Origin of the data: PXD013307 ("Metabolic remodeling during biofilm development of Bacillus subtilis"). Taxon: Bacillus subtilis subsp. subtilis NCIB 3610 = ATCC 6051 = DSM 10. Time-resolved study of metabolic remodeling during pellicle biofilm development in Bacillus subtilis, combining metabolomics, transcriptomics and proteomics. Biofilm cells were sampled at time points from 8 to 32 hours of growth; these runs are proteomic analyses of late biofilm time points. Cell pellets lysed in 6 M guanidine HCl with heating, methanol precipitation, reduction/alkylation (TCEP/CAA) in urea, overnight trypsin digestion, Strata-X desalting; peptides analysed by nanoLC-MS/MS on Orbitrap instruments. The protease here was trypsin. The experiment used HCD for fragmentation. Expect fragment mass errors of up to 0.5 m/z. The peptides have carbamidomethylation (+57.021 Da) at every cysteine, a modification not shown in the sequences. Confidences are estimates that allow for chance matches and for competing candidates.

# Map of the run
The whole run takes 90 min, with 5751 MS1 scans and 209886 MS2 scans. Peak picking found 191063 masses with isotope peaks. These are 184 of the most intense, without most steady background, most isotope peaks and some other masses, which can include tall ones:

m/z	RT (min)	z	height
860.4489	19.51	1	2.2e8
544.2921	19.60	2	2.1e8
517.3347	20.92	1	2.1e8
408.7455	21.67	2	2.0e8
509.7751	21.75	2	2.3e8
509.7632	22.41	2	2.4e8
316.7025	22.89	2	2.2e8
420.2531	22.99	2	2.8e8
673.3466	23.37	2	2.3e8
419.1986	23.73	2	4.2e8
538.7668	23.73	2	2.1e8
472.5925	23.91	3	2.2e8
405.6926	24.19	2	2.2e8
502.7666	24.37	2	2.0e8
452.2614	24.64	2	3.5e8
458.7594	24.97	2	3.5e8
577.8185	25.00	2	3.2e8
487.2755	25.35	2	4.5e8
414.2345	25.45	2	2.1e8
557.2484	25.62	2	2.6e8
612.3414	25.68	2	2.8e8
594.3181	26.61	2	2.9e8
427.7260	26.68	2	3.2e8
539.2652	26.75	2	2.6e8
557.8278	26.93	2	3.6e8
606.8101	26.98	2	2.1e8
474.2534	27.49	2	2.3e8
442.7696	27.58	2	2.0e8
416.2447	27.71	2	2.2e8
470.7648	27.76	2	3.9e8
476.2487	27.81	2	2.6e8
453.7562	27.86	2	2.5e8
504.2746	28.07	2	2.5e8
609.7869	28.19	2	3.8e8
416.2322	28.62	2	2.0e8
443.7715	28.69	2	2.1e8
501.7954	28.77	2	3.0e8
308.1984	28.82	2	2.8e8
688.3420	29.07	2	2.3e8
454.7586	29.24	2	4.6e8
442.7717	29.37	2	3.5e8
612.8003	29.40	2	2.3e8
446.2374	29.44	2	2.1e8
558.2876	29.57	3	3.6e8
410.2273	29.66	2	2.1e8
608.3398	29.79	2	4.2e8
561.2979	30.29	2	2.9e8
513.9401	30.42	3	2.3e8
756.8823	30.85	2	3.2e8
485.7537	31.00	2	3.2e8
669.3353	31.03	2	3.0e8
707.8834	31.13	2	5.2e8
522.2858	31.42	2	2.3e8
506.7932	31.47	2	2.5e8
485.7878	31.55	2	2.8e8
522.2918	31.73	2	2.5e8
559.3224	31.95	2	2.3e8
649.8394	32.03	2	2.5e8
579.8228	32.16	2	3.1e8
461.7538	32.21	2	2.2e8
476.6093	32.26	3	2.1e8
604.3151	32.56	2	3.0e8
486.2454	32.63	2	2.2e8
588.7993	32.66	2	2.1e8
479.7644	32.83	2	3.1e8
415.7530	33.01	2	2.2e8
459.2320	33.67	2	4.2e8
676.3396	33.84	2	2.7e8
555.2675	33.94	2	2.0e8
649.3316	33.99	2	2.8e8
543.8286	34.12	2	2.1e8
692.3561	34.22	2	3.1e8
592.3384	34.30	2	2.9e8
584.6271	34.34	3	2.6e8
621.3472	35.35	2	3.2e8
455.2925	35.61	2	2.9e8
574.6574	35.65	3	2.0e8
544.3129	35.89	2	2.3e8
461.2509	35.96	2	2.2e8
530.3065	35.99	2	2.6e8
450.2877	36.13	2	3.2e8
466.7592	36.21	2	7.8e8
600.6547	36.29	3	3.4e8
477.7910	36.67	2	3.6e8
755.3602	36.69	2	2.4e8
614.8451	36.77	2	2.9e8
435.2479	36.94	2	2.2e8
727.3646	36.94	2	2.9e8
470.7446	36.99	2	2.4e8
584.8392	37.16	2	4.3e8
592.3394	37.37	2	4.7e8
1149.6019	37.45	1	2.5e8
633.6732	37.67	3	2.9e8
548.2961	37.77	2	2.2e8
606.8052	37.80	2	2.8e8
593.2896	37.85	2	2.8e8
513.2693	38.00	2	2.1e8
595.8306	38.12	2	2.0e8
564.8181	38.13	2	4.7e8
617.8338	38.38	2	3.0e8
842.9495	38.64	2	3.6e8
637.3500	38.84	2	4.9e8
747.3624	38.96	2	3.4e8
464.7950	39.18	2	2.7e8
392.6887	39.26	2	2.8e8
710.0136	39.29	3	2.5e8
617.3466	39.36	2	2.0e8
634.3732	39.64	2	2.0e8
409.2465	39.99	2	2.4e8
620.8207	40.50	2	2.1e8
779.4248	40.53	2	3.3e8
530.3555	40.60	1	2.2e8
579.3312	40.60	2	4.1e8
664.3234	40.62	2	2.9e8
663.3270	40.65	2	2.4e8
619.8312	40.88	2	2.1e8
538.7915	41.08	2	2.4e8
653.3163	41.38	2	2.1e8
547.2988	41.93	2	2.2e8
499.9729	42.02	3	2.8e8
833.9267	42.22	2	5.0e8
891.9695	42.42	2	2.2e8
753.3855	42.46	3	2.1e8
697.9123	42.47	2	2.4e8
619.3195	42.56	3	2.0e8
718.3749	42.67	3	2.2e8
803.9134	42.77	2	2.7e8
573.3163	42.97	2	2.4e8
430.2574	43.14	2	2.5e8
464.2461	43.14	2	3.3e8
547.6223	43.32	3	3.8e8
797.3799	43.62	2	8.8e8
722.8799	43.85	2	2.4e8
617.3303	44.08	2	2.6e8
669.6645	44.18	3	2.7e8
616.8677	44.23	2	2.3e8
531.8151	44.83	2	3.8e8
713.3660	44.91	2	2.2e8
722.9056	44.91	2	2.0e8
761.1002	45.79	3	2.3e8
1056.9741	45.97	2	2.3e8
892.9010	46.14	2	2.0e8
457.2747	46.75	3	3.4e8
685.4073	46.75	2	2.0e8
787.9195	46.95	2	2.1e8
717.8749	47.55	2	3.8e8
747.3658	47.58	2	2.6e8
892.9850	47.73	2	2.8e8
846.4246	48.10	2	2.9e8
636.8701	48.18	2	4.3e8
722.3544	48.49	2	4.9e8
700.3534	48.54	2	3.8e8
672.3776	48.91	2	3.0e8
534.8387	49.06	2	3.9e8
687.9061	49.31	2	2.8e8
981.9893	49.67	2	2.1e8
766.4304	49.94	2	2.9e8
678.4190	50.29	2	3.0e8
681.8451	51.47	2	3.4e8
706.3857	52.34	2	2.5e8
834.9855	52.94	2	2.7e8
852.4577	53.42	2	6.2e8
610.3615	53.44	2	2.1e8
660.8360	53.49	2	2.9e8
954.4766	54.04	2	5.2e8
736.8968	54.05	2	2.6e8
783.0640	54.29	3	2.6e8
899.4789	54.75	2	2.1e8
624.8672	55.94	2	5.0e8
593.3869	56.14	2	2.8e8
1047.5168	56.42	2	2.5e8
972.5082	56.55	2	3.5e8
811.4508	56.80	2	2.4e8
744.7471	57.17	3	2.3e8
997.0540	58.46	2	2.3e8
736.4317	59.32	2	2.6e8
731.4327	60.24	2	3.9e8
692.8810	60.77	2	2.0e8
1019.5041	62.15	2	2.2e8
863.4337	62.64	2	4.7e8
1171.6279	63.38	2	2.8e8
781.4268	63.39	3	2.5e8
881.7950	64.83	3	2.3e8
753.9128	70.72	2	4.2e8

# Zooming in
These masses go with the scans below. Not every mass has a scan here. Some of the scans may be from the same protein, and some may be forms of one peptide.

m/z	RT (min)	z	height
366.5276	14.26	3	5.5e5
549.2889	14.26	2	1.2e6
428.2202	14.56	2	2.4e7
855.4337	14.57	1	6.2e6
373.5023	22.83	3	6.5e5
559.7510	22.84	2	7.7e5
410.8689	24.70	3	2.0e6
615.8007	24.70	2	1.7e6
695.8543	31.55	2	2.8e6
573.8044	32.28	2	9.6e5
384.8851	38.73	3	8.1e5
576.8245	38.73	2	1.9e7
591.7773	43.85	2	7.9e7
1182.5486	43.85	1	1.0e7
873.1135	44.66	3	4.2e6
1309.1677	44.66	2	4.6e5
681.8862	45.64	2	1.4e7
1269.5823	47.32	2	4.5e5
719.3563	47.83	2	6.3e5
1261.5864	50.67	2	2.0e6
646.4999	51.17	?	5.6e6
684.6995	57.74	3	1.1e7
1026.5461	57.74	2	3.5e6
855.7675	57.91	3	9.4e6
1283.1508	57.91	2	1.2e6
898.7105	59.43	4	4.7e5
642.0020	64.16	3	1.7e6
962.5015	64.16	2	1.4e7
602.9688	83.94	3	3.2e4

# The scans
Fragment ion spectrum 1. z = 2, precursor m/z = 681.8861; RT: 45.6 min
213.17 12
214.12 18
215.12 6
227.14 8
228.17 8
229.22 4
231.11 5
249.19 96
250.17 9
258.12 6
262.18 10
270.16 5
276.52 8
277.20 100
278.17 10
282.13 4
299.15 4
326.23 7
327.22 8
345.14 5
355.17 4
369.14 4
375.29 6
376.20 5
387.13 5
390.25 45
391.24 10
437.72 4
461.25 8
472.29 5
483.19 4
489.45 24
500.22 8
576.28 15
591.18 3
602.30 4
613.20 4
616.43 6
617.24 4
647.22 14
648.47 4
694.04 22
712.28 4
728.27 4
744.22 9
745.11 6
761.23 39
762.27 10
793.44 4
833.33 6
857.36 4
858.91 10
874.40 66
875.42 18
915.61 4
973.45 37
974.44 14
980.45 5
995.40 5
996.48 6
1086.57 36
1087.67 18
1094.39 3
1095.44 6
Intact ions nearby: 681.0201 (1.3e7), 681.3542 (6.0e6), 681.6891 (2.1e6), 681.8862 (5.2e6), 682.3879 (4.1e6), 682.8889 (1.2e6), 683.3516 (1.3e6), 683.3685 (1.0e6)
Explained peaks: 277.20 (b2); 249.19 (a2); 874.40 (y8); 390.25 (b3); 761.23 (y7); 973.45 (y9); 1086.57 (y10); 489.45 (b4 or y4); 1087.67 (y10+i); 875.42 (y8+i); 576.28 (y5); 974.44 (y9+i); 647.22 (y6); 762.27 (y7+i); 262.18 (y2); 391.24 (b3+i); 744.22 (y7-NH3); 461.25 (a4); 375.29 (y3); 602.30 (b5)
Ranking:
#1 YLLVINASNIDK 0.99
Source protein: Aminomethyltransferase (gcvT, P54378)

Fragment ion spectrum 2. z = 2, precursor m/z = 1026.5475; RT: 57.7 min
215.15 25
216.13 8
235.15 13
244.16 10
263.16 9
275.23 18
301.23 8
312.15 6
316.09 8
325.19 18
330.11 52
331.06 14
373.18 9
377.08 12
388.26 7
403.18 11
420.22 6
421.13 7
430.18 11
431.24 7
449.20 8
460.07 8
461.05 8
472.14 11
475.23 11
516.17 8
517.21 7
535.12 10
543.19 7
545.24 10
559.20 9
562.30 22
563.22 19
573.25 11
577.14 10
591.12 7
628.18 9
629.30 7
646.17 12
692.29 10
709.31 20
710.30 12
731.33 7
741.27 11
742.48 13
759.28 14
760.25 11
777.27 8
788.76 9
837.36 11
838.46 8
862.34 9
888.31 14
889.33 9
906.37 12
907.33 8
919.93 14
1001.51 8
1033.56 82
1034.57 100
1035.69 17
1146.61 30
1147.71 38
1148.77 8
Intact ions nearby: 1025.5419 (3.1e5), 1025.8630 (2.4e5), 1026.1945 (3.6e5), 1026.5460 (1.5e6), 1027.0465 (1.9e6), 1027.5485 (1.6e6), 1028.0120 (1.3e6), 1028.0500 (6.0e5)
Explained peaks: 1033.56 (y9); 330.11 (b3); 1146.61 (y10); 215.15 (b2); 562.30 (y5); 709.31 (y6); 275.23 (y2); 888.31 (b8-H2O); 759.28 (b7-H2O); 906.37 (b8); 710.30 (y6+i); 837.36 (y7); 475.23 (y4); 573.25 (b6-H2O); 545.24 (y5-NH3); 889.33 (b8-H2O+i); 449.20 (a4); 777.27 (b7); 1001.51 (b9-H2O); 907.33 (b8+i); 516.17 (b5-H2O); 838.46 (y7+i); 731.33 (y12²⁺); 591.12 (b6); 388.26 (y3); 312.15 (b3-H2O)
Ranking:
#1 TIDFGGWELPVQFSSIKK 0.99
Source protein: Aminomethyltransferase (gcvT, P54378)

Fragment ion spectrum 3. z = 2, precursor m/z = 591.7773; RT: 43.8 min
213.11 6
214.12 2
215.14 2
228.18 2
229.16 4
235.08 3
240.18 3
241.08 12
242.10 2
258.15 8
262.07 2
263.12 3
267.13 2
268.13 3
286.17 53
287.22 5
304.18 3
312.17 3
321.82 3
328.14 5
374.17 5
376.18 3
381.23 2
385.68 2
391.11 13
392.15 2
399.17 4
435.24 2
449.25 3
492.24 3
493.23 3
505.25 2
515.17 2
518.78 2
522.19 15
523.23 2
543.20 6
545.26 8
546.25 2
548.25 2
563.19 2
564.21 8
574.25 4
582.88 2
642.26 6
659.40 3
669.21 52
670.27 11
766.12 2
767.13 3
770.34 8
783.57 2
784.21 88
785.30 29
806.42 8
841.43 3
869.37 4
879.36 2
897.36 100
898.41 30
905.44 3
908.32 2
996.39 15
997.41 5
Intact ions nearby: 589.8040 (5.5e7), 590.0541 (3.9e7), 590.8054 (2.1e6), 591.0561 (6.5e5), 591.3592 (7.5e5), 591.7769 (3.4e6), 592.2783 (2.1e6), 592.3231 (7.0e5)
Explained peaks: 897.36 (y7); 784.21 (y6); 286.17 (b3); 669.21 (y5); 898.41 (y7+i); 785.30 (y6+i); 996.39 (y8); 522.19 (y4); 391.11 (y3); 670.27 (y5+i); 258.15 (a3); 997.41 (y8+i); 374.17 (y3-NH3); 399.17 (b4); 304.18 (y2); 268.13 (b3-H2O); 523.23 (y4+i); 392.15 (y3+i)
Ranking:
#1 DAVIDFMSER 0.99
Source protein: Aerobic glycerol-3-phosphate dehydrogenase (glpD, P18158)

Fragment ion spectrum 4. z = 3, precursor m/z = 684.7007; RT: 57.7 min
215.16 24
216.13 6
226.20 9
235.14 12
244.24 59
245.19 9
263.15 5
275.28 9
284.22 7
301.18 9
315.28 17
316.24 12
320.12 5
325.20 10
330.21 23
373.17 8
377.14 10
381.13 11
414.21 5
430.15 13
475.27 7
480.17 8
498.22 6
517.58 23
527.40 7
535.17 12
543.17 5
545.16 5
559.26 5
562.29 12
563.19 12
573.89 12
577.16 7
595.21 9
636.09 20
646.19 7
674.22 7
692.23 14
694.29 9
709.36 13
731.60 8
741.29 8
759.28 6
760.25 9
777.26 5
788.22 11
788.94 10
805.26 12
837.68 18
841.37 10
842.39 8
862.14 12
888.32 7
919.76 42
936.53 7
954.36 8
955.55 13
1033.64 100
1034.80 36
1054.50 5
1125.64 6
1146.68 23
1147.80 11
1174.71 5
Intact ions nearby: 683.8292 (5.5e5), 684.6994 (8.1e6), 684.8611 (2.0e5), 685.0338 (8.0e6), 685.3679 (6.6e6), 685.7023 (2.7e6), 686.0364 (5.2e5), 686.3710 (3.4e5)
Same neutral mass as scan 2, in a different charge state and at about the same time. The peaks in common include scan 2's b7, y2, y4, y5, y6, y9, y10 and y12²⁺.
Explained peaks: 1033.64 (y9); 919.76 (y16²⁺); 1034.80 (y9+i); 215.16 (b2); 517.58 (y9²⁺); 1146.68 (y10); 330.21 (b3); 709.36 (y6); 573.89 (y10²⁺); 862.14 (y15²⁺); 562.29 (y5); 1147.80 (y10+i); 760.25 (y13²⁺); 275.28 (y2); 731.60 (y12²⁺); 888.32 (b8-H2O); 475.27 (y4); 936.53 (y8); 759.28 (b7-H2O); 777.26 (b7)
Ranking:
#1 TIDFGGWELPVQFSSIKK 0.99
Source protein: Aminomethyltransferase (gcvT, P54378)

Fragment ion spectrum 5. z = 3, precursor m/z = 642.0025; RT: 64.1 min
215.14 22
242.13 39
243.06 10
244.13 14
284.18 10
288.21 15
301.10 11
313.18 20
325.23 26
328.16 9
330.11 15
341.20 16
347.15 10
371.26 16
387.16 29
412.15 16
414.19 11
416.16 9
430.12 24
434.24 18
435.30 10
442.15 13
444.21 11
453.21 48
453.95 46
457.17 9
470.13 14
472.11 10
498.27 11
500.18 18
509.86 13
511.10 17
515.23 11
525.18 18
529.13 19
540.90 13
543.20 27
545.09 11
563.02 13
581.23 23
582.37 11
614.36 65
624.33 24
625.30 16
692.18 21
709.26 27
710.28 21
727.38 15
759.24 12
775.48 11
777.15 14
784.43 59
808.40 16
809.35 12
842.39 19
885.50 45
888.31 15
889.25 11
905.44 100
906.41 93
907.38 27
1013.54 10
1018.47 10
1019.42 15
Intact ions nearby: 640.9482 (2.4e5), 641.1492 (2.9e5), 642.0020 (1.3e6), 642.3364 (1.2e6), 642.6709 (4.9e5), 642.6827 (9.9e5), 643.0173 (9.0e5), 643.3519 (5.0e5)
Compared with scan 4, this peptide measures about 128.09 Da lighter. Recurring here: that scan's b2 and b3. Shifted by that mass: scan 4's y4 to 347.15 (y3 here), y5 to 434.24 (y4 here), y6 to 581.23 (y5 here), y8 to 808.40 (y7 here), y9 to 905.44 (y8 here).
Explained peaks: 905.44 (y8); 453.21 (y8²⁺); 453.95 (b8²⁺); 242.13 (y2-H2O); 709.26 (y6); 581.23 (y5); 215.14 (b2); 434.24 (y4); 808.40 (y7); 330.11 (b3); 1019.42 (b9); 509.86 (y9²⁺); 582.37 (y5+i); 347.15 (y3); 1018.47 (y9); 416.16 (y4-H2O)
Ranking:
#1 TIDFGGWELPVQFSSIK 0.99
Source protein: Aminomethyltransferase (gcvT, P54378)

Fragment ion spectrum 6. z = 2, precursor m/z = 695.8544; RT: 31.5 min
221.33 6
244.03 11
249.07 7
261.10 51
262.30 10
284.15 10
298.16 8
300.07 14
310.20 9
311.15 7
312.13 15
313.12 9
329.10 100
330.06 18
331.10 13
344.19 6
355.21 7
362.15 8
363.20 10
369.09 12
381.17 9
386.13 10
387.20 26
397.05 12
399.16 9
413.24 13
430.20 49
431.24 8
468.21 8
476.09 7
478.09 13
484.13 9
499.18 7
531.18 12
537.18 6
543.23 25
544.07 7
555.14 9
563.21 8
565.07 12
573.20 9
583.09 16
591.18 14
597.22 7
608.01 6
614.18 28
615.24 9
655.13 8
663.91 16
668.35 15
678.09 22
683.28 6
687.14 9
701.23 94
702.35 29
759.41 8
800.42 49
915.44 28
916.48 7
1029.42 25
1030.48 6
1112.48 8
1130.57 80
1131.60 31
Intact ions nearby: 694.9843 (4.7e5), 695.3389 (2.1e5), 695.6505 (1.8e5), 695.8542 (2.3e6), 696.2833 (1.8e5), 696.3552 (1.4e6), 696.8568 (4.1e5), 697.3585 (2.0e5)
Explained peaks: 329.10 (y3); 701.23 (y7); 1130.57 (y11); 261.10 (b2); 800.42 (y8); 430.20 (y4); 1131.60 (y11+i); 702.35 (y7+i); 614.18 (y6); 915.44 (y9); 1029.42 (y10); 543.23 (y5); 312.13 (y3-NH3); 591.18 (b5); 615.24 (y6+i); 573.20 (b5-H2O); 1112.48 (y11-H2O); 563.21 (a5); 362.15 (b3); 431.24 (y4+i); 759.41 (b7-H2O); 916.48 (y9+i); 476.09 (b4); 544.07 (y5+i); 597.22 (y6-NH3); 1030.48 (y10+i); 344.19 (b3-H2O); 683.28 (y7-H2O)
Ranking:
#1 LM[Oxidation]TNDVSALTPGR 0.99
Source protein: Aminomethyltransferase (gcvT, P54378)

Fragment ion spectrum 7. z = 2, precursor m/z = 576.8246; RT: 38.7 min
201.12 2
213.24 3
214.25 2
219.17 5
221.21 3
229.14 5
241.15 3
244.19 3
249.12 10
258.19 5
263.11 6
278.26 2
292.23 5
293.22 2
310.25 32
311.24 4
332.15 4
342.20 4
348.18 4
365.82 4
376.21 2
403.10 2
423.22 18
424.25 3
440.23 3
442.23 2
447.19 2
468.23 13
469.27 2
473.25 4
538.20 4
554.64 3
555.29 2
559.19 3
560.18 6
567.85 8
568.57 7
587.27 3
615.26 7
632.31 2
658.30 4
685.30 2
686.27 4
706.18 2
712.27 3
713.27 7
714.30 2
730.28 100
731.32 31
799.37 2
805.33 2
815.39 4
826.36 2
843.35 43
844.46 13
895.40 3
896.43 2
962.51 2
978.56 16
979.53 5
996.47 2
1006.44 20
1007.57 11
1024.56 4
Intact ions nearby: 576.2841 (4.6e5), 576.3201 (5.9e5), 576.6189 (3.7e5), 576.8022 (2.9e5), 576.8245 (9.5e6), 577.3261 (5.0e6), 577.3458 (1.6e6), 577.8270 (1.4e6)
Explained peaks: 730.28 (b6); 843.35 (b7); 310.25 (y2); 731.32 (b6+i); 1006.44 (b8); 423.22 (y3); 978.56 (a8 or y8-H2O); 468.23 (b4); 844.46 (b7+i); 1007.57 (b8+i); 567.85 (prec-H2O²⁺); 615.26 (b5); 713.27 (b6-NH3); 258.19 (b2); 538.20 (y4); 815.39 (a7); 895.40 (y7); 424.25 (y3+i); 440.23 (a4); 587.27 (a5); 712.27 (b6-H2O); 241.15 (b2-NH3); 826.36 (b7-NH3); 685.30 (y5); 896.43 (y7+i); 469.27 (b4+i); 714.30 (b6-NH3+i)
Ranking:
#1 RTPLFDLYK 0.99
Source protein: Aminomethyltransferase (gcvT, P54378)

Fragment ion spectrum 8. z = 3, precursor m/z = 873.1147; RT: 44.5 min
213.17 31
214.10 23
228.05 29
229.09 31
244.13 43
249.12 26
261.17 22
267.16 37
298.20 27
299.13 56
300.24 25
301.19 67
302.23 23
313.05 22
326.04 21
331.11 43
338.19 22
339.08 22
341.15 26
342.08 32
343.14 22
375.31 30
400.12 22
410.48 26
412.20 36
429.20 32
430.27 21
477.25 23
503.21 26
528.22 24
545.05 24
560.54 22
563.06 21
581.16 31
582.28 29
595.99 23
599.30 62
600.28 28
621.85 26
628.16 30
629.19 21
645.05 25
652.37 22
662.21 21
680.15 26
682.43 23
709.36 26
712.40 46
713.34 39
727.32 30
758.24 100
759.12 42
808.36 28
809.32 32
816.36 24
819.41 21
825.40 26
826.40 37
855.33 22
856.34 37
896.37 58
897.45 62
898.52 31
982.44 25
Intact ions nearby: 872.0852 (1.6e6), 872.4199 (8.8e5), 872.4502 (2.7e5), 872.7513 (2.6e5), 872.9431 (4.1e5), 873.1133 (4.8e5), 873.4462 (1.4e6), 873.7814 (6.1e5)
Explained peaks: 301.19 (y3); 599.30 (y6); 896.37 (y9); 712.40 (y7); 244.13 (y2); 267.16 (b2); 429.20 (y4); 581.16 (b6); 600.28 (y6+i); 808.36 (b8); 249.12 (b2-H2O); 825.40 (y8); 528.22 (y5); 338.19 (b3); 662.21 (b7-H2O)
Ranking:
#1 EHAAGDVQIDNQSDQIALLAVQGPK 0.99
Source protein: Aminomethyltransferase (gcvT, P54378)

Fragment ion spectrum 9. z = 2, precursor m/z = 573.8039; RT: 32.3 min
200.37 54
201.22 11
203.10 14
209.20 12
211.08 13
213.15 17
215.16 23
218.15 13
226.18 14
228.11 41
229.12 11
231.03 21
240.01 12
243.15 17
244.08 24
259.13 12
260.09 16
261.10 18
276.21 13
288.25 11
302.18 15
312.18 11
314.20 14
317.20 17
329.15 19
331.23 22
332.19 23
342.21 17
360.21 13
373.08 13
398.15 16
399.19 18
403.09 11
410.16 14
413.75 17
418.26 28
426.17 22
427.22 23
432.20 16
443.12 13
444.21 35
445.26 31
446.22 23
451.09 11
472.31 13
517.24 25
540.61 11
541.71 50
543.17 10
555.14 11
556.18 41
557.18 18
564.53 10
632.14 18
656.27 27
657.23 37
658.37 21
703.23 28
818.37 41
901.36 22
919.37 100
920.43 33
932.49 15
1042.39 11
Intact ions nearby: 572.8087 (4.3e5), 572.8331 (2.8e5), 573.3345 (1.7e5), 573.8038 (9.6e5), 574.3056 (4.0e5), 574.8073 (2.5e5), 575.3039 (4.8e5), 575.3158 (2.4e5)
Explained peaks: 919.37 (y9); 818.37 (y8); 228.11 (b2); 444.21 (b4); 920.43 (y9+i); 418.26 (y4); 703.23 (y7); 517.24 (y5); 427.22 (b4-NH3); 331.23 (y3); 426.17 (b4-H2O); 329.15 (b3); 243.15 (y2-NH3); 260.09 (y2); 314.20 (y3-NH3); 211.08 (b2-NH3); 259.13 (y5²⁺); 312.18 (b3-NH3)
Ranking:
#1 NLTDADVSALK 0.99
Source protein: Aminomethyltransferase (gcvT, P54378)

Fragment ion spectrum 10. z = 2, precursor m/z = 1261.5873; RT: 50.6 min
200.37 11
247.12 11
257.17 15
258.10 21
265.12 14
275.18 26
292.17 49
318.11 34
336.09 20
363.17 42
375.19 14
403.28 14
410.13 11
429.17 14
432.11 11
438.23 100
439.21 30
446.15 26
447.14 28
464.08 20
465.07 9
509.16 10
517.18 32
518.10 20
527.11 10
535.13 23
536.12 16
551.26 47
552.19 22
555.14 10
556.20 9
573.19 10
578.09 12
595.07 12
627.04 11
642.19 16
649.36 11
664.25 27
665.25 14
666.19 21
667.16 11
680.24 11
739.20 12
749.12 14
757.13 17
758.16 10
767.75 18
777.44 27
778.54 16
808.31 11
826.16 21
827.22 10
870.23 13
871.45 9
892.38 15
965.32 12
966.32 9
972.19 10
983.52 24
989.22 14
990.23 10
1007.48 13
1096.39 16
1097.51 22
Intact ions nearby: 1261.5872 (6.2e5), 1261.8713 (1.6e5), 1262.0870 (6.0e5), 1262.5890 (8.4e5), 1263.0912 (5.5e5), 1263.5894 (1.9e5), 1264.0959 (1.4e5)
Explained peaks: 438.23 (y3); 551.26 (y4); 363.17 (b3); 517.18 (b5-H2O); 439.21 (y3+i); 447.14 (b4-NH3); 664.25 (y5); 777.44 (y6); 446.15 (b4-H2O); 275.18 (y2); 535.13 (b5); 552.19 (y4+i); 666.19 (b6); 826.16 (b7); 258.10 (y2-NH3); 464.08 (b4); 778.54 (y6+i); 257.17 (y2-H2O); 892.38 (y7); 665.25 (y5+i); 989.22 (b8); 1007.48 (y8); 667.16 (b6+i); 808.31 (b7-H2O); 827.22 (b7+i); 990.23 (b8+i); 972.19 (b8-NH3)
Ranking:
#1 AQYTAMCYPDGGTVDDLLIYQK 0.99
Source protein: Aminomethyltransferase (gcvT, P54378)

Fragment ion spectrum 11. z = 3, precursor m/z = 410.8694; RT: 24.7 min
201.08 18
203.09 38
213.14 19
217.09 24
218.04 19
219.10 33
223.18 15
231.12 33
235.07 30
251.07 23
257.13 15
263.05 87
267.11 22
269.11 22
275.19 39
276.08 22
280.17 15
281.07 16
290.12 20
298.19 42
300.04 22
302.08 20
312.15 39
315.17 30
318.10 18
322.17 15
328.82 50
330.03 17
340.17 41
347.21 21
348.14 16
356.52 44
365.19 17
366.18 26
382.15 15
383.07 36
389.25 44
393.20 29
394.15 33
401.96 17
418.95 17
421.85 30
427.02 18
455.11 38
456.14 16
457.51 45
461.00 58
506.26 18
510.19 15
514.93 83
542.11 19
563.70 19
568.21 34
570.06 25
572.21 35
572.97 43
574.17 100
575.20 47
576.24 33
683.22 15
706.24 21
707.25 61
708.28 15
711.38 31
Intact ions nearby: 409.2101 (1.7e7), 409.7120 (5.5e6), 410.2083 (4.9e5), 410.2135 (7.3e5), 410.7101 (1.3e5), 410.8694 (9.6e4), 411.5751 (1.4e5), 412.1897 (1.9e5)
Explained peaks: 574.17 (y4); 514.93 (y8²⁺); 575.20 (y4+i); 457.51 (y7²⁺); 389.25 (b4); 356.52 (y5²⁺); 275.19 (y2); 203.09 (b2); 572.21 (y9²⁺); 711.38 (y5); 421.85 (y6²⁺); 300.04 (b3-H2O); 290.12 (a3); 318.10 (b3); 257.13 (y2-H2O)
Ranking:
#1 SDDAMHIWKK 0.99
Source protein: Aminomethyltransferase (gcvT, P54378)

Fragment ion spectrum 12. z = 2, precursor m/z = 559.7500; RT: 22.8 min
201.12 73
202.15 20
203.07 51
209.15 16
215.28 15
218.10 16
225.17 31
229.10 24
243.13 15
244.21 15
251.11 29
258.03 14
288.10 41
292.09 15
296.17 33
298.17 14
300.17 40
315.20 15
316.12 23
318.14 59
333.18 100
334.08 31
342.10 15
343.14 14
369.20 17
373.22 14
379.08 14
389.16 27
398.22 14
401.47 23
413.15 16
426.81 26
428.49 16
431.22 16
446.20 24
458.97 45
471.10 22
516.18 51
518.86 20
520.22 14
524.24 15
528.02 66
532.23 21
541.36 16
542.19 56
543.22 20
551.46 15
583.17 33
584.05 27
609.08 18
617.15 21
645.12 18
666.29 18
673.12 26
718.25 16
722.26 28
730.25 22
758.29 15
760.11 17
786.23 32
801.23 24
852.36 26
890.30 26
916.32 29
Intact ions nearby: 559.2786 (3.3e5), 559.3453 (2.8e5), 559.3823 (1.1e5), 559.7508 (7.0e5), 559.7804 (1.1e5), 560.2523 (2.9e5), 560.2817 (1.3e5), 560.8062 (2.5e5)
Against scan 11, the neutral mass is about 112.10 Da lighter. The peaks in common include scan 11's b2, b3 and b4. Moved by the same mass, divided by the ion's charge: that scan's y8²⁺ to 458.97 (y7²⁺ here), y9²⁺ to 516.18 (y8²⁺ here).
Explained peaks: 333.18 (y2); 318.14 (b3); 516.18 (y8²⁺); 203.07 (b2); 458.97 (y7²⁺); 583.17 (y4); 786.23 (b7); 916.32 (y7); 389.16 (b4); 673.12 (b6); 801.23 (y6); 446.20 (y3); 316.12 (y2-NH3); 730.25 (y5); 315.20 (y2-H2O); 292.09 (y4²⁺)
Ranking:
#1 SDDAM[Oxidation]HIWK 0.99
Source protein: Aminomethyltransferase (gcvT, P54378)

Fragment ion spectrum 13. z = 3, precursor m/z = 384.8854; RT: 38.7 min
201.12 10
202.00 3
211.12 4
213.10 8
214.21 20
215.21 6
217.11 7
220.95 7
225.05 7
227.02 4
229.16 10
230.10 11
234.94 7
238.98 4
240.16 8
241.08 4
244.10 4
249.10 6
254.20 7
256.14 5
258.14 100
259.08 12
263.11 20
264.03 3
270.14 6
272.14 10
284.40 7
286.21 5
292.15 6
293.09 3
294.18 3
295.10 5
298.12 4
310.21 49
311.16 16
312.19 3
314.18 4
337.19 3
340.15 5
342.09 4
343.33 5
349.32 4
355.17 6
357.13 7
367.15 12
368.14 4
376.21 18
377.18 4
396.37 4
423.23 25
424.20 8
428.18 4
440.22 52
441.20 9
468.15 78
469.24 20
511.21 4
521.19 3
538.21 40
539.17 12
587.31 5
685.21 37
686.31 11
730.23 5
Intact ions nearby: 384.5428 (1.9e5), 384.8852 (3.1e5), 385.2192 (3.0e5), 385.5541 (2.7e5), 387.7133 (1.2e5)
The same neutral mass as scan 7, in a different charge state and at about the same time. Shared peaks include scan 7's b2, b4, b6, y2, y3, y4 and y5.
Explained peaks: 258.14 (b2); 468.15 (b4); 310.21 (y2); 538.21 (y4); 685.21 (y5); 423.23 (y3); 469.24 (b4+i); 539.17 (y4+i); 230.10 (a2); 686.31 (y5+i); 240.16 (b2-H2O); 424.20 (y3+i); 355.17 (b3); 730.23 (b6)
Ranking:
#1 RTPLFDLYK 0.99
Source protein: Aminomethyltransferase (gcvT, P54378)

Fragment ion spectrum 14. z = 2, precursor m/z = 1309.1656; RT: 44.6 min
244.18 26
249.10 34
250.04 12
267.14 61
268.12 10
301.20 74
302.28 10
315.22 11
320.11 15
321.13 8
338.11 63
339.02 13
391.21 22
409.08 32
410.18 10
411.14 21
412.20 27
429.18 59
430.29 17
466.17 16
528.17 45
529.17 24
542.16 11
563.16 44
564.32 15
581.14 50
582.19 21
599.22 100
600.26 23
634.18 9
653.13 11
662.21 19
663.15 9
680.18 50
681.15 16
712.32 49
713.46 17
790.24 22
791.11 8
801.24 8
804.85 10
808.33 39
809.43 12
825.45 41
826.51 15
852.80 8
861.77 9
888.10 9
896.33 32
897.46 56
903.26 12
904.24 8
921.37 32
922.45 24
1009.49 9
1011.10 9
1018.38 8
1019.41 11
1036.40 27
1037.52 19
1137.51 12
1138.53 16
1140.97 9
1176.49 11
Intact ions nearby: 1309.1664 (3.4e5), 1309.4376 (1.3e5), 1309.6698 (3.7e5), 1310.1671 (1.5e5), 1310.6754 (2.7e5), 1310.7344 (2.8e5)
Same neutral mass as scan 8, in a different charge state and at about the same time. Recurring here: that scan's b8, y2, y3, y4, y5, y6, y7 and y8.
Explained peaks: 599.22 (y6); 301.20 (y3); 338.11 (b3); 267.14 (b2); 429.18 (y4); 581.14 (b6); 680.18 (b7); 712.32 (y7); 528.17 (y5); 563.16 (b6-H2O); 825.45 (y8); 808.33 (b8); 249.10 (b2-H2O); 409.08 (b4); 921.37 (b9); 1036.40 (b10); 244.18 (y2); 922.45 (b9+i); 600.26 (y6+i); 790.24 (b8-H2O); 411.14 (y4-H2O); 582.19 (b6+i); 662.21 (b7-H2O); 1037.52 (b10+i); 430.29 (y4+i); 713.46 (y7+i); 466.17 (b5); 681.15 (b7+i); 826.51 (y8+i); 564.32 (b6-H2O+i); 320.11 (b3-H2O); 1137.51 (y11); 809.43 (b8+i); 1019.41 (b10-NH3); 410.18 (b4+i); 1009.49 (y10); 663.15 (b7-H2O+i); 1018.38 (b10-H2O); 791.11 (b8-H2O+i)
Ranking:
#1 EHAAGDVQIDNQSDQIALLAVQGPK 0.99
Source protein: Aminomethyltransferase (gcvT, P54378)

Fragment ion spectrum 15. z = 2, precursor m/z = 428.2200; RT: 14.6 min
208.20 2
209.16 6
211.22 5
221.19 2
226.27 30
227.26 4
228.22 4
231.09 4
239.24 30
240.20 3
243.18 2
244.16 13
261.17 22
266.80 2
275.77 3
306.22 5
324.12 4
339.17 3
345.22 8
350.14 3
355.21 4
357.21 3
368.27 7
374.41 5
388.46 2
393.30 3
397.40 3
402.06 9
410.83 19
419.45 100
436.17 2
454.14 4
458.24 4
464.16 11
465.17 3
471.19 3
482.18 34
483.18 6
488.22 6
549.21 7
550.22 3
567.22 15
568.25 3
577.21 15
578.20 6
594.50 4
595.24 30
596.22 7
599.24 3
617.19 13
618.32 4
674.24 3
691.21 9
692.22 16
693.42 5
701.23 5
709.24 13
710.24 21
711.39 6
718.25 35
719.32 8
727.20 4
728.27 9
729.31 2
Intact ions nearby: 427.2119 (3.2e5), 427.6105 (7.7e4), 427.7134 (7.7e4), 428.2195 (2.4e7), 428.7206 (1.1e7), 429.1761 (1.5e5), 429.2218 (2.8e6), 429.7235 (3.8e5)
Explained peaks: 419.45 (prec-H2O²⁺); 718.25 (y6); 482.18 (b4); 239.24 (b2); 595.24 (b5); 261.17 (y2); 692.22 (b6-NH3); 577.21 (b5-H2O); 567.22 (a5); 709.24 (b6); 617.19 (y5); 244.16 (y2-NH3); 464.16 (b4-H2O); 691.21 (b6-H2O); 719.32 (y6+i); 596.22 (b5+i); 488.22 (y4); 483.18 (b4+i); 618.32 (y5+i); 350.14 (b3-H2O); 599.24 (y5-H2O); 357.21 (y3-NH3); 221.19 (b2-H2O)
Ranking:
#1 HTENLNK 0.99
Source protein: Aerobic glycerol-3-phosphate dehydrogenase (glpD, P18158)

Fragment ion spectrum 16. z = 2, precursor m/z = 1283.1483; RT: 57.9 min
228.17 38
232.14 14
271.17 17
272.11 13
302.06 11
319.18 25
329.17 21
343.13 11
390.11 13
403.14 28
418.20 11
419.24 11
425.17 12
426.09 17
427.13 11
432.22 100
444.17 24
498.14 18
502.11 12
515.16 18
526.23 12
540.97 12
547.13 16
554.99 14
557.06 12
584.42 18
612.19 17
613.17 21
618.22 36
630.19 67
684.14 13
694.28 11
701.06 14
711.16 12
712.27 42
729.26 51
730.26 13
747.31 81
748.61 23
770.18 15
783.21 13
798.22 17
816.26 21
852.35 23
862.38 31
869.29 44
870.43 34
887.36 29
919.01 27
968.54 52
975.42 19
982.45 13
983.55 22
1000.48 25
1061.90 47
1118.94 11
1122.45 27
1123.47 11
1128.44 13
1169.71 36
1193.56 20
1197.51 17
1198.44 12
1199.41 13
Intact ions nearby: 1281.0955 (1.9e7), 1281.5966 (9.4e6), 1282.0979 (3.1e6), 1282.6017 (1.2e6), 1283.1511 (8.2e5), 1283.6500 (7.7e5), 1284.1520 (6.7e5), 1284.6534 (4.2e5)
Against scan 9, the neutral mass is about 1418.69 Da heavier. Shared peaks include that scan's b2, b3 and b4. Moved by the same mass, divided by the ion's charge: scan 9's y5²⁺ to 968.54 (y18²⁺ here).
Explained peaks: 432.22 (y4); 747.31 (y7); 630.19 (b6); 968.54 (y18²⁺); 729.26 (b7); 1061.90 (y20²⁺); 869.29 (b9-H2O); 712.27 (b7-NH3); 228.17 (b2); 618.22 (y6); 1169.71 (y22²⁺); 862.38 (y8); 887.36 (b9); 919.01 (y17²⁺); 1122.45 (y10); 1000.48 (b10); 319.18 (y3); 444.17 (b4); 329.17 (b3); 613.17 (b6-NH3); 816.26 (b8); 1193.56 (y11); 975.42 (y9); 498.14 (b5-NH3); 515.16 (b5); 426.09 (b4-H2O); 612.19 (b6-H2O); 547.13 (y5); 232.14 (y2); 982.45 (b10-H2O); 1128.44 (b11); 1123.47 (y10+i); 302.06 (y3-NH3)
Ranking:
#1 NLTDADVSALKPFAFIDEADISGR 0.99
Source protein: Aminomethyltransferase (gcvT, P54378)

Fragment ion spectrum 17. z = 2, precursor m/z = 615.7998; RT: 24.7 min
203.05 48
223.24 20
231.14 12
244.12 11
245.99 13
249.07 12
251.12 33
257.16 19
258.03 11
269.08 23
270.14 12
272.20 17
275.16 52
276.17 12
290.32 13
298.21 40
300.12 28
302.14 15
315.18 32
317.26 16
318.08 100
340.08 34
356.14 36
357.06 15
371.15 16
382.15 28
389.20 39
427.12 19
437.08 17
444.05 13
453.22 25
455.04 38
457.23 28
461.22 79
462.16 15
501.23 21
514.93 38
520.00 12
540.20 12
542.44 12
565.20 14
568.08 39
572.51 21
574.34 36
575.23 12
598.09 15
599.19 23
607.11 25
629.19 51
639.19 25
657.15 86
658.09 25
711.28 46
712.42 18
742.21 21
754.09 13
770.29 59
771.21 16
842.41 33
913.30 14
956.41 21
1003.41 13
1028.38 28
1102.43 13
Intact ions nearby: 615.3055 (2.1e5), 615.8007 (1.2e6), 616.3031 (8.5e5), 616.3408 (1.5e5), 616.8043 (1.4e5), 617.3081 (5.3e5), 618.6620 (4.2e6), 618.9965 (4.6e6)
Same neutral mass as scan 11, in a different charge state and at about the same time. The peaks in common include that scan's b4, y2, y4, y5, y5²⁺, y7²⁺, y8²⁺ and y9²⁺.
Explained peaks: 318.08 (b3); 657.15 (b6); 461.22 (y3); 770.29 (b7); 275.16 (y2); 203.05 (b2); 711.28 (y5); 389.20 (b4); 514.93 (y8²⁺); 574.34 (y4); 356.14 (y5²⁺); 842.41 (y6); 1028.38 (y8); 300.12 (b3-H2O); 457.23 (y7²⁺); 658.09 (b6+i); 639.19 (b6-H2O); 572.51 (y9²⁺); 956.41 (b8); 257.16 (y2-H2O); 712.42 (y5+i); 371.15 (b4-H2O); 771.21 (b7+i); 462.16 (y3+i); 575.23 (y4+i); 520.00 (b5)
Ranking:
#1 SDDAMHIWKK 0.99
Source protein: Aminomethyltransferase (gcvT, P54378)

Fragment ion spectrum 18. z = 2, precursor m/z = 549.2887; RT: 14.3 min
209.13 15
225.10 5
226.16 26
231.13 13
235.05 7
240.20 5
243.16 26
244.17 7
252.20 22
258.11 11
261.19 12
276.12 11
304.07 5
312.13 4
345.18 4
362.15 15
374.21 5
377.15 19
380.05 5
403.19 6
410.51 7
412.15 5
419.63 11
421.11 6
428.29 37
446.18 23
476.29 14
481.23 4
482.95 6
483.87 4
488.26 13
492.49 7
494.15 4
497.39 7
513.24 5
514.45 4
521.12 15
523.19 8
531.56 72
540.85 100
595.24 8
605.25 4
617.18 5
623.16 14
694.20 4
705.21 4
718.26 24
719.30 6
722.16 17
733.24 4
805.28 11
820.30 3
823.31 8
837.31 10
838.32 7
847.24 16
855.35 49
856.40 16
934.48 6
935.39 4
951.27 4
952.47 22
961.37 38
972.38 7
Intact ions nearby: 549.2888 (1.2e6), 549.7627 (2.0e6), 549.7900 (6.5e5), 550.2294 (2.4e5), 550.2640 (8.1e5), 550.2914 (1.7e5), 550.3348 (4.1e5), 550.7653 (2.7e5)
Relative to scan 15, the neutral mass is about 242.14 Da heavier. Recurring here: that scan's y2, y4, y5 and y6. Shifted by that mass: that scan's b2 to 481.23 (b4 here), b5 to 837.31 (b7 here).
Explained peaks: 855.35 (y7); 428.29 (y7²⁺); 243.16 (b2); 226.16 (b2-NH3); 718.26 (y6); 856.40 (y7+i); 362.15 (b3-H2O); 476.29 (b8²⁺); 488.26 (y4); 261.19 (y2); 837.31 (b7); 934.48 (b8-NH3); 719.30 (y6+i); 374.21 (y3); 380.05 (b3); 617.18 (y5); 225.10 (b2-H2O); 935.39 (b8-NH3+i); 481.23 (b4); 820.30 (b7-NH3)
Ranking:
#1 NKHTENLNK 0.99
Source protein: Aerobic glycerol-3-phosphate dehydrogenase (glpD, P18158)

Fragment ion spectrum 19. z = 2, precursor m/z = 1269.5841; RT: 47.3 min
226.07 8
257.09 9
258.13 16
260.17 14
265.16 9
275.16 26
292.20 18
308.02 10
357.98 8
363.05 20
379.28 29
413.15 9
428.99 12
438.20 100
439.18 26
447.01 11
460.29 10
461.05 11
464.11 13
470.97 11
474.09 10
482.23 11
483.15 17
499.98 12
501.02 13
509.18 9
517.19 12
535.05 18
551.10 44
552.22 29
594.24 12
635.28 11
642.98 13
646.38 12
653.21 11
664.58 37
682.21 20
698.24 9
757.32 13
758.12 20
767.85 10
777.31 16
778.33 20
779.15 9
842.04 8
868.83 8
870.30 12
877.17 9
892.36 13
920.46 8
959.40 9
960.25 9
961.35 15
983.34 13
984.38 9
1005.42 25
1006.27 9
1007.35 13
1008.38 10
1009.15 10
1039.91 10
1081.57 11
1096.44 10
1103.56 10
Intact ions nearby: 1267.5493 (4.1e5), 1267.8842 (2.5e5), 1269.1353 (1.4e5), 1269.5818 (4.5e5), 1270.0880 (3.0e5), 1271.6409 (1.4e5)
Compared with scan 10, this peptide measures about 15.99 Da heavier. Recurring here: scan 10's b5, y2, y3, y4, y5, y6, y7 and y8. Shifted by that mass: scan 10's b6 to 682.21, b7 to 842.04, b8 to 1005.42.
Explained peaks: 438.20 (y3); 551.10 (y4); 664.58 (y5); 439.18 (y3+i); 275.16 (y2); 1005.42 (b8); 363.05 (b3); 682.21 (b6); 535.05 (b5); 777.31 (y6); 1007.35 (y8); 892.36 (y7); 464.11 (b4); 517.19 (b5-H2O); 646.38 (y5-H2O); 447.01 (b4-NH3); 1008.38 (y8+i); 257.09 (y2-H2O); 1006.27 (b8+i); 842.04 (b7)
Ranking:
#1 AQYTAM[Oxidation]CYPDGGTVDDLLIYQK 0.99
Source protein: Aminomethyltransferase (gcvT, P54378)

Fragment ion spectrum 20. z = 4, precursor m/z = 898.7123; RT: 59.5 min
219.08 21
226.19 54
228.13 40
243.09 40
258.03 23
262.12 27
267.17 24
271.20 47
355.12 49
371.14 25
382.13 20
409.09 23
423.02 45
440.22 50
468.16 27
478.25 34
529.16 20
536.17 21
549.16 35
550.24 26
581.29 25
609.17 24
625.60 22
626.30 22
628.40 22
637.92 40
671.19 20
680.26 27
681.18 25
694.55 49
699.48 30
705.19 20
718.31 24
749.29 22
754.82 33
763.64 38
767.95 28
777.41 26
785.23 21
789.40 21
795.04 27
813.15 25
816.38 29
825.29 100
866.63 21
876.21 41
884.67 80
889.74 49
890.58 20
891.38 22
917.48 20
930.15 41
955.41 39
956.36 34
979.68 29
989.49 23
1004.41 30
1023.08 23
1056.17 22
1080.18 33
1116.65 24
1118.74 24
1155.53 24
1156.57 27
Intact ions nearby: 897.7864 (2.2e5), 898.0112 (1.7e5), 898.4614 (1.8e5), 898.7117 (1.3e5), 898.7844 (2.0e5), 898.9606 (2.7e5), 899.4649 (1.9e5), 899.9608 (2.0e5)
Explained peaks: no ion series assigned
Ranking: none found

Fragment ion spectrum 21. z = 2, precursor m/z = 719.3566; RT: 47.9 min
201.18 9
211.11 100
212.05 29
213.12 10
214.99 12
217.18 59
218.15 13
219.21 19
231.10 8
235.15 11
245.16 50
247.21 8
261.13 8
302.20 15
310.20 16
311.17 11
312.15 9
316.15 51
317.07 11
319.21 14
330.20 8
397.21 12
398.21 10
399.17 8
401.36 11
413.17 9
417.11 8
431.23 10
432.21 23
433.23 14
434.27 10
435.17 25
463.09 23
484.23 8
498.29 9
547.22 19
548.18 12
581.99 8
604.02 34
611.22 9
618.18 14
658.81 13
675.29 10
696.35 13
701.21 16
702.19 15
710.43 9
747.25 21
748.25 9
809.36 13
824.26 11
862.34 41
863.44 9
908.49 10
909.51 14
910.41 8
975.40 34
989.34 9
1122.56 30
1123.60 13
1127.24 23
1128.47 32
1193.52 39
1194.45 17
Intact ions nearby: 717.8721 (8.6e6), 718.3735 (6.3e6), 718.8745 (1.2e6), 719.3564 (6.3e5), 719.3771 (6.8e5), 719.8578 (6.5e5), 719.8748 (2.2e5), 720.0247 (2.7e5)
Against scan 16, this peptide measures about 1127.58 Da lighter. Shared peaks include scan 16's y4, y5, y6, y7, y8, y9, y10 and y11.
Explained peaks: 217.18 (a2); 316.15 (b3); 245.16 (b2); 862.34 (y8); 1193.52 (y11); 975.40 (y9); 1122.56 (y10); 435.17 (a4); 432.21 (y4); 463.09 (b4); 747.25 (y7); 547.22 (y5); 1194.45 (y11+i); 319.21 (y3); 618.18 (y6); 1123.60 (y10+i); 710.43 (prec-H2O²⁺); 748.25 (y7+i); 863.44 (y8+i)
Ranking:
#1 PFAFIDEADISGR 0.99
Source protein: Aminomethyltransferase (gcvT, P54378)

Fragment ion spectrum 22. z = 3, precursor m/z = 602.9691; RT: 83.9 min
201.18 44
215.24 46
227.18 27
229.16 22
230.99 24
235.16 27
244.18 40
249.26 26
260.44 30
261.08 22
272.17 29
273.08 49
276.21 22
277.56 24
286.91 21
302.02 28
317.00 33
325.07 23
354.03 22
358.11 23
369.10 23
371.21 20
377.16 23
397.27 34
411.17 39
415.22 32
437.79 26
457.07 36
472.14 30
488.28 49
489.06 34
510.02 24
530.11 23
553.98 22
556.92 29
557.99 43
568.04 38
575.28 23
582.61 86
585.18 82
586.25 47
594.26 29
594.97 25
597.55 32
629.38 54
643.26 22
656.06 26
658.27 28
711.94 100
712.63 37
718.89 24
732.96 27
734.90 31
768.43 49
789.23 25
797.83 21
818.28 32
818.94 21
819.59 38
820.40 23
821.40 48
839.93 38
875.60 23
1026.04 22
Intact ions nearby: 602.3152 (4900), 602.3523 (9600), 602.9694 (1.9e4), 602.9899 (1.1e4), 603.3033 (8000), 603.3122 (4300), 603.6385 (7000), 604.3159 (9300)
Explained peaks: no ion series assigned
Ranking: unassigned

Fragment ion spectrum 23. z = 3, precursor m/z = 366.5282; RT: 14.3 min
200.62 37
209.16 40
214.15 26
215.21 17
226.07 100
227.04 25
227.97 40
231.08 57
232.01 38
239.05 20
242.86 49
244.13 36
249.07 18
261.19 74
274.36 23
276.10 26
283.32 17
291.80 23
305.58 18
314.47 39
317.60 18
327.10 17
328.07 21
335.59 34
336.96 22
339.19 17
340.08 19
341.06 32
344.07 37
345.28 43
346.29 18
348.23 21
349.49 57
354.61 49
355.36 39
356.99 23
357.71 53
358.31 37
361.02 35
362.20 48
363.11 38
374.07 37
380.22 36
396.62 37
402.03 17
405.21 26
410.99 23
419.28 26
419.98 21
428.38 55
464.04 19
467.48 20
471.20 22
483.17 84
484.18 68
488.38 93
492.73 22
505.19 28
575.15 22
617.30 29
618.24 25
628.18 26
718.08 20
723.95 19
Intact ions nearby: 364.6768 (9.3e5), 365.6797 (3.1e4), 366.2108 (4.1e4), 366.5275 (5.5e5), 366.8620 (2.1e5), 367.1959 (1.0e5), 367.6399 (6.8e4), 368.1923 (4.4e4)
The same neutral mass as scan 18, at another charge and at about the same time. Recurring here: that scan's b3, y2, y3, y4, y5 and y7²⁺.
Explained peaks: 488.38 (y4); 261.19 (y2); 428.38 (y7²⁺); 374.07 (y3); 380.22 (b3); 617.30 (y5); 419.28 (b7²⁺ or y7-H2O²⁺); 305.58 (b5²⁺)
Ranking:
#1 NKHTENLNK 0.99
Source protein: Aerobic glycerol-3-phosphate dehydrogenase (glpD, P18158)

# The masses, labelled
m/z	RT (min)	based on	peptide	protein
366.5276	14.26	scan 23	NKHTENLNK	glpD
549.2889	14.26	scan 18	NKHTENLNK	glpD
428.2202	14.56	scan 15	HTENLNK	glpD
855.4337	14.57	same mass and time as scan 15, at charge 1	HTENLNK	glpD
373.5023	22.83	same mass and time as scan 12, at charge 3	SDDAM[Oxidation]HIWK	gcvT
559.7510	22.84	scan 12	SDDAM[Oxidation]HIWK	gcvT
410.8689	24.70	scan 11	SDDAMHIWKK	gcvT
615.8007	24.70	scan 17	SDDAMHIWKK	gcvT
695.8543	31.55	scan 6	LM[Oxidation]TNDVSALTPGR	gcvT
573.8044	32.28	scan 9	NLTDADVSALK	gcvT
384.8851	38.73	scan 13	RTPLFDLYK	gcvT
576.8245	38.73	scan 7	RTPLFDLYK	gcvT
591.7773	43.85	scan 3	DAVIDFMSER	glpD
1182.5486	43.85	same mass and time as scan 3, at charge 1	DAVIDFMSER	glpD
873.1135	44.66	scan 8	EHAAGDVQIDNQSDQIALLAVQGPK	gcvT
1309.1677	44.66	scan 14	EHAAGDVQIDNQSDQIALLAVQGPK	gcvT
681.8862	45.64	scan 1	YLLVINASNIDK	gcvT
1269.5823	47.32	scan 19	AQYTAM[Oxidation]CYPDGGTVDDLLIYQK	gcvT
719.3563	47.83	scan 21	PFAFIDEADISGR	gcvT
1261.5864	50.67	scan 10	AQYTAMCYPDGGTVDDLLIYQK	gcvT
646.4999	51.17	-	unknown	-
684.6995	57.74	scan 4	TIDFGGWELPVQFSSIKK	gcvT
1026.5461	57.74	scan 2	TIDFGGWELPVQFSSIKK	gcvT
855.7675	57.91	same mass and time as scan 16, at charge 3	NLTDADVSALKPFAFIDEADISGR	gcvT
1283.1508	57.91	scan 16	NLTDADVSALKPFAFIDEADISGR	gcvT
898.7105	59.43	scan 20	unknown	-
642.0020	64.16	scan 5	TIDFGGWELPVQFSSIK	gcvT
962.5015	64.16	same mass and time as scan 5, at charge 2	TIDFGGWELPVQFSSIK	gcvT
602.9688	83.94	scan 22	unknown	-

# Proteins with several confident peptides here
- Scans 1, 2, 4, 5, 6, 7, 8, 9, 10, 11, 12, 13, 14, 16, 17, 19 and 21: 12 peptides of Aminomethyltransferase (gcvT, P54378). These scans cover residues 4-12, 18-35, 69-103, 108-119, 126-150, 157-180 and 201-210 of its 362 residues.
- Scans 3, 15, 18 and 23: 3 peptides of Aerobic glycerol-3-phosphate dehydrogenase (glpD, P18158). These scans cover residues 518-527 and 536-544 of its 555 residues.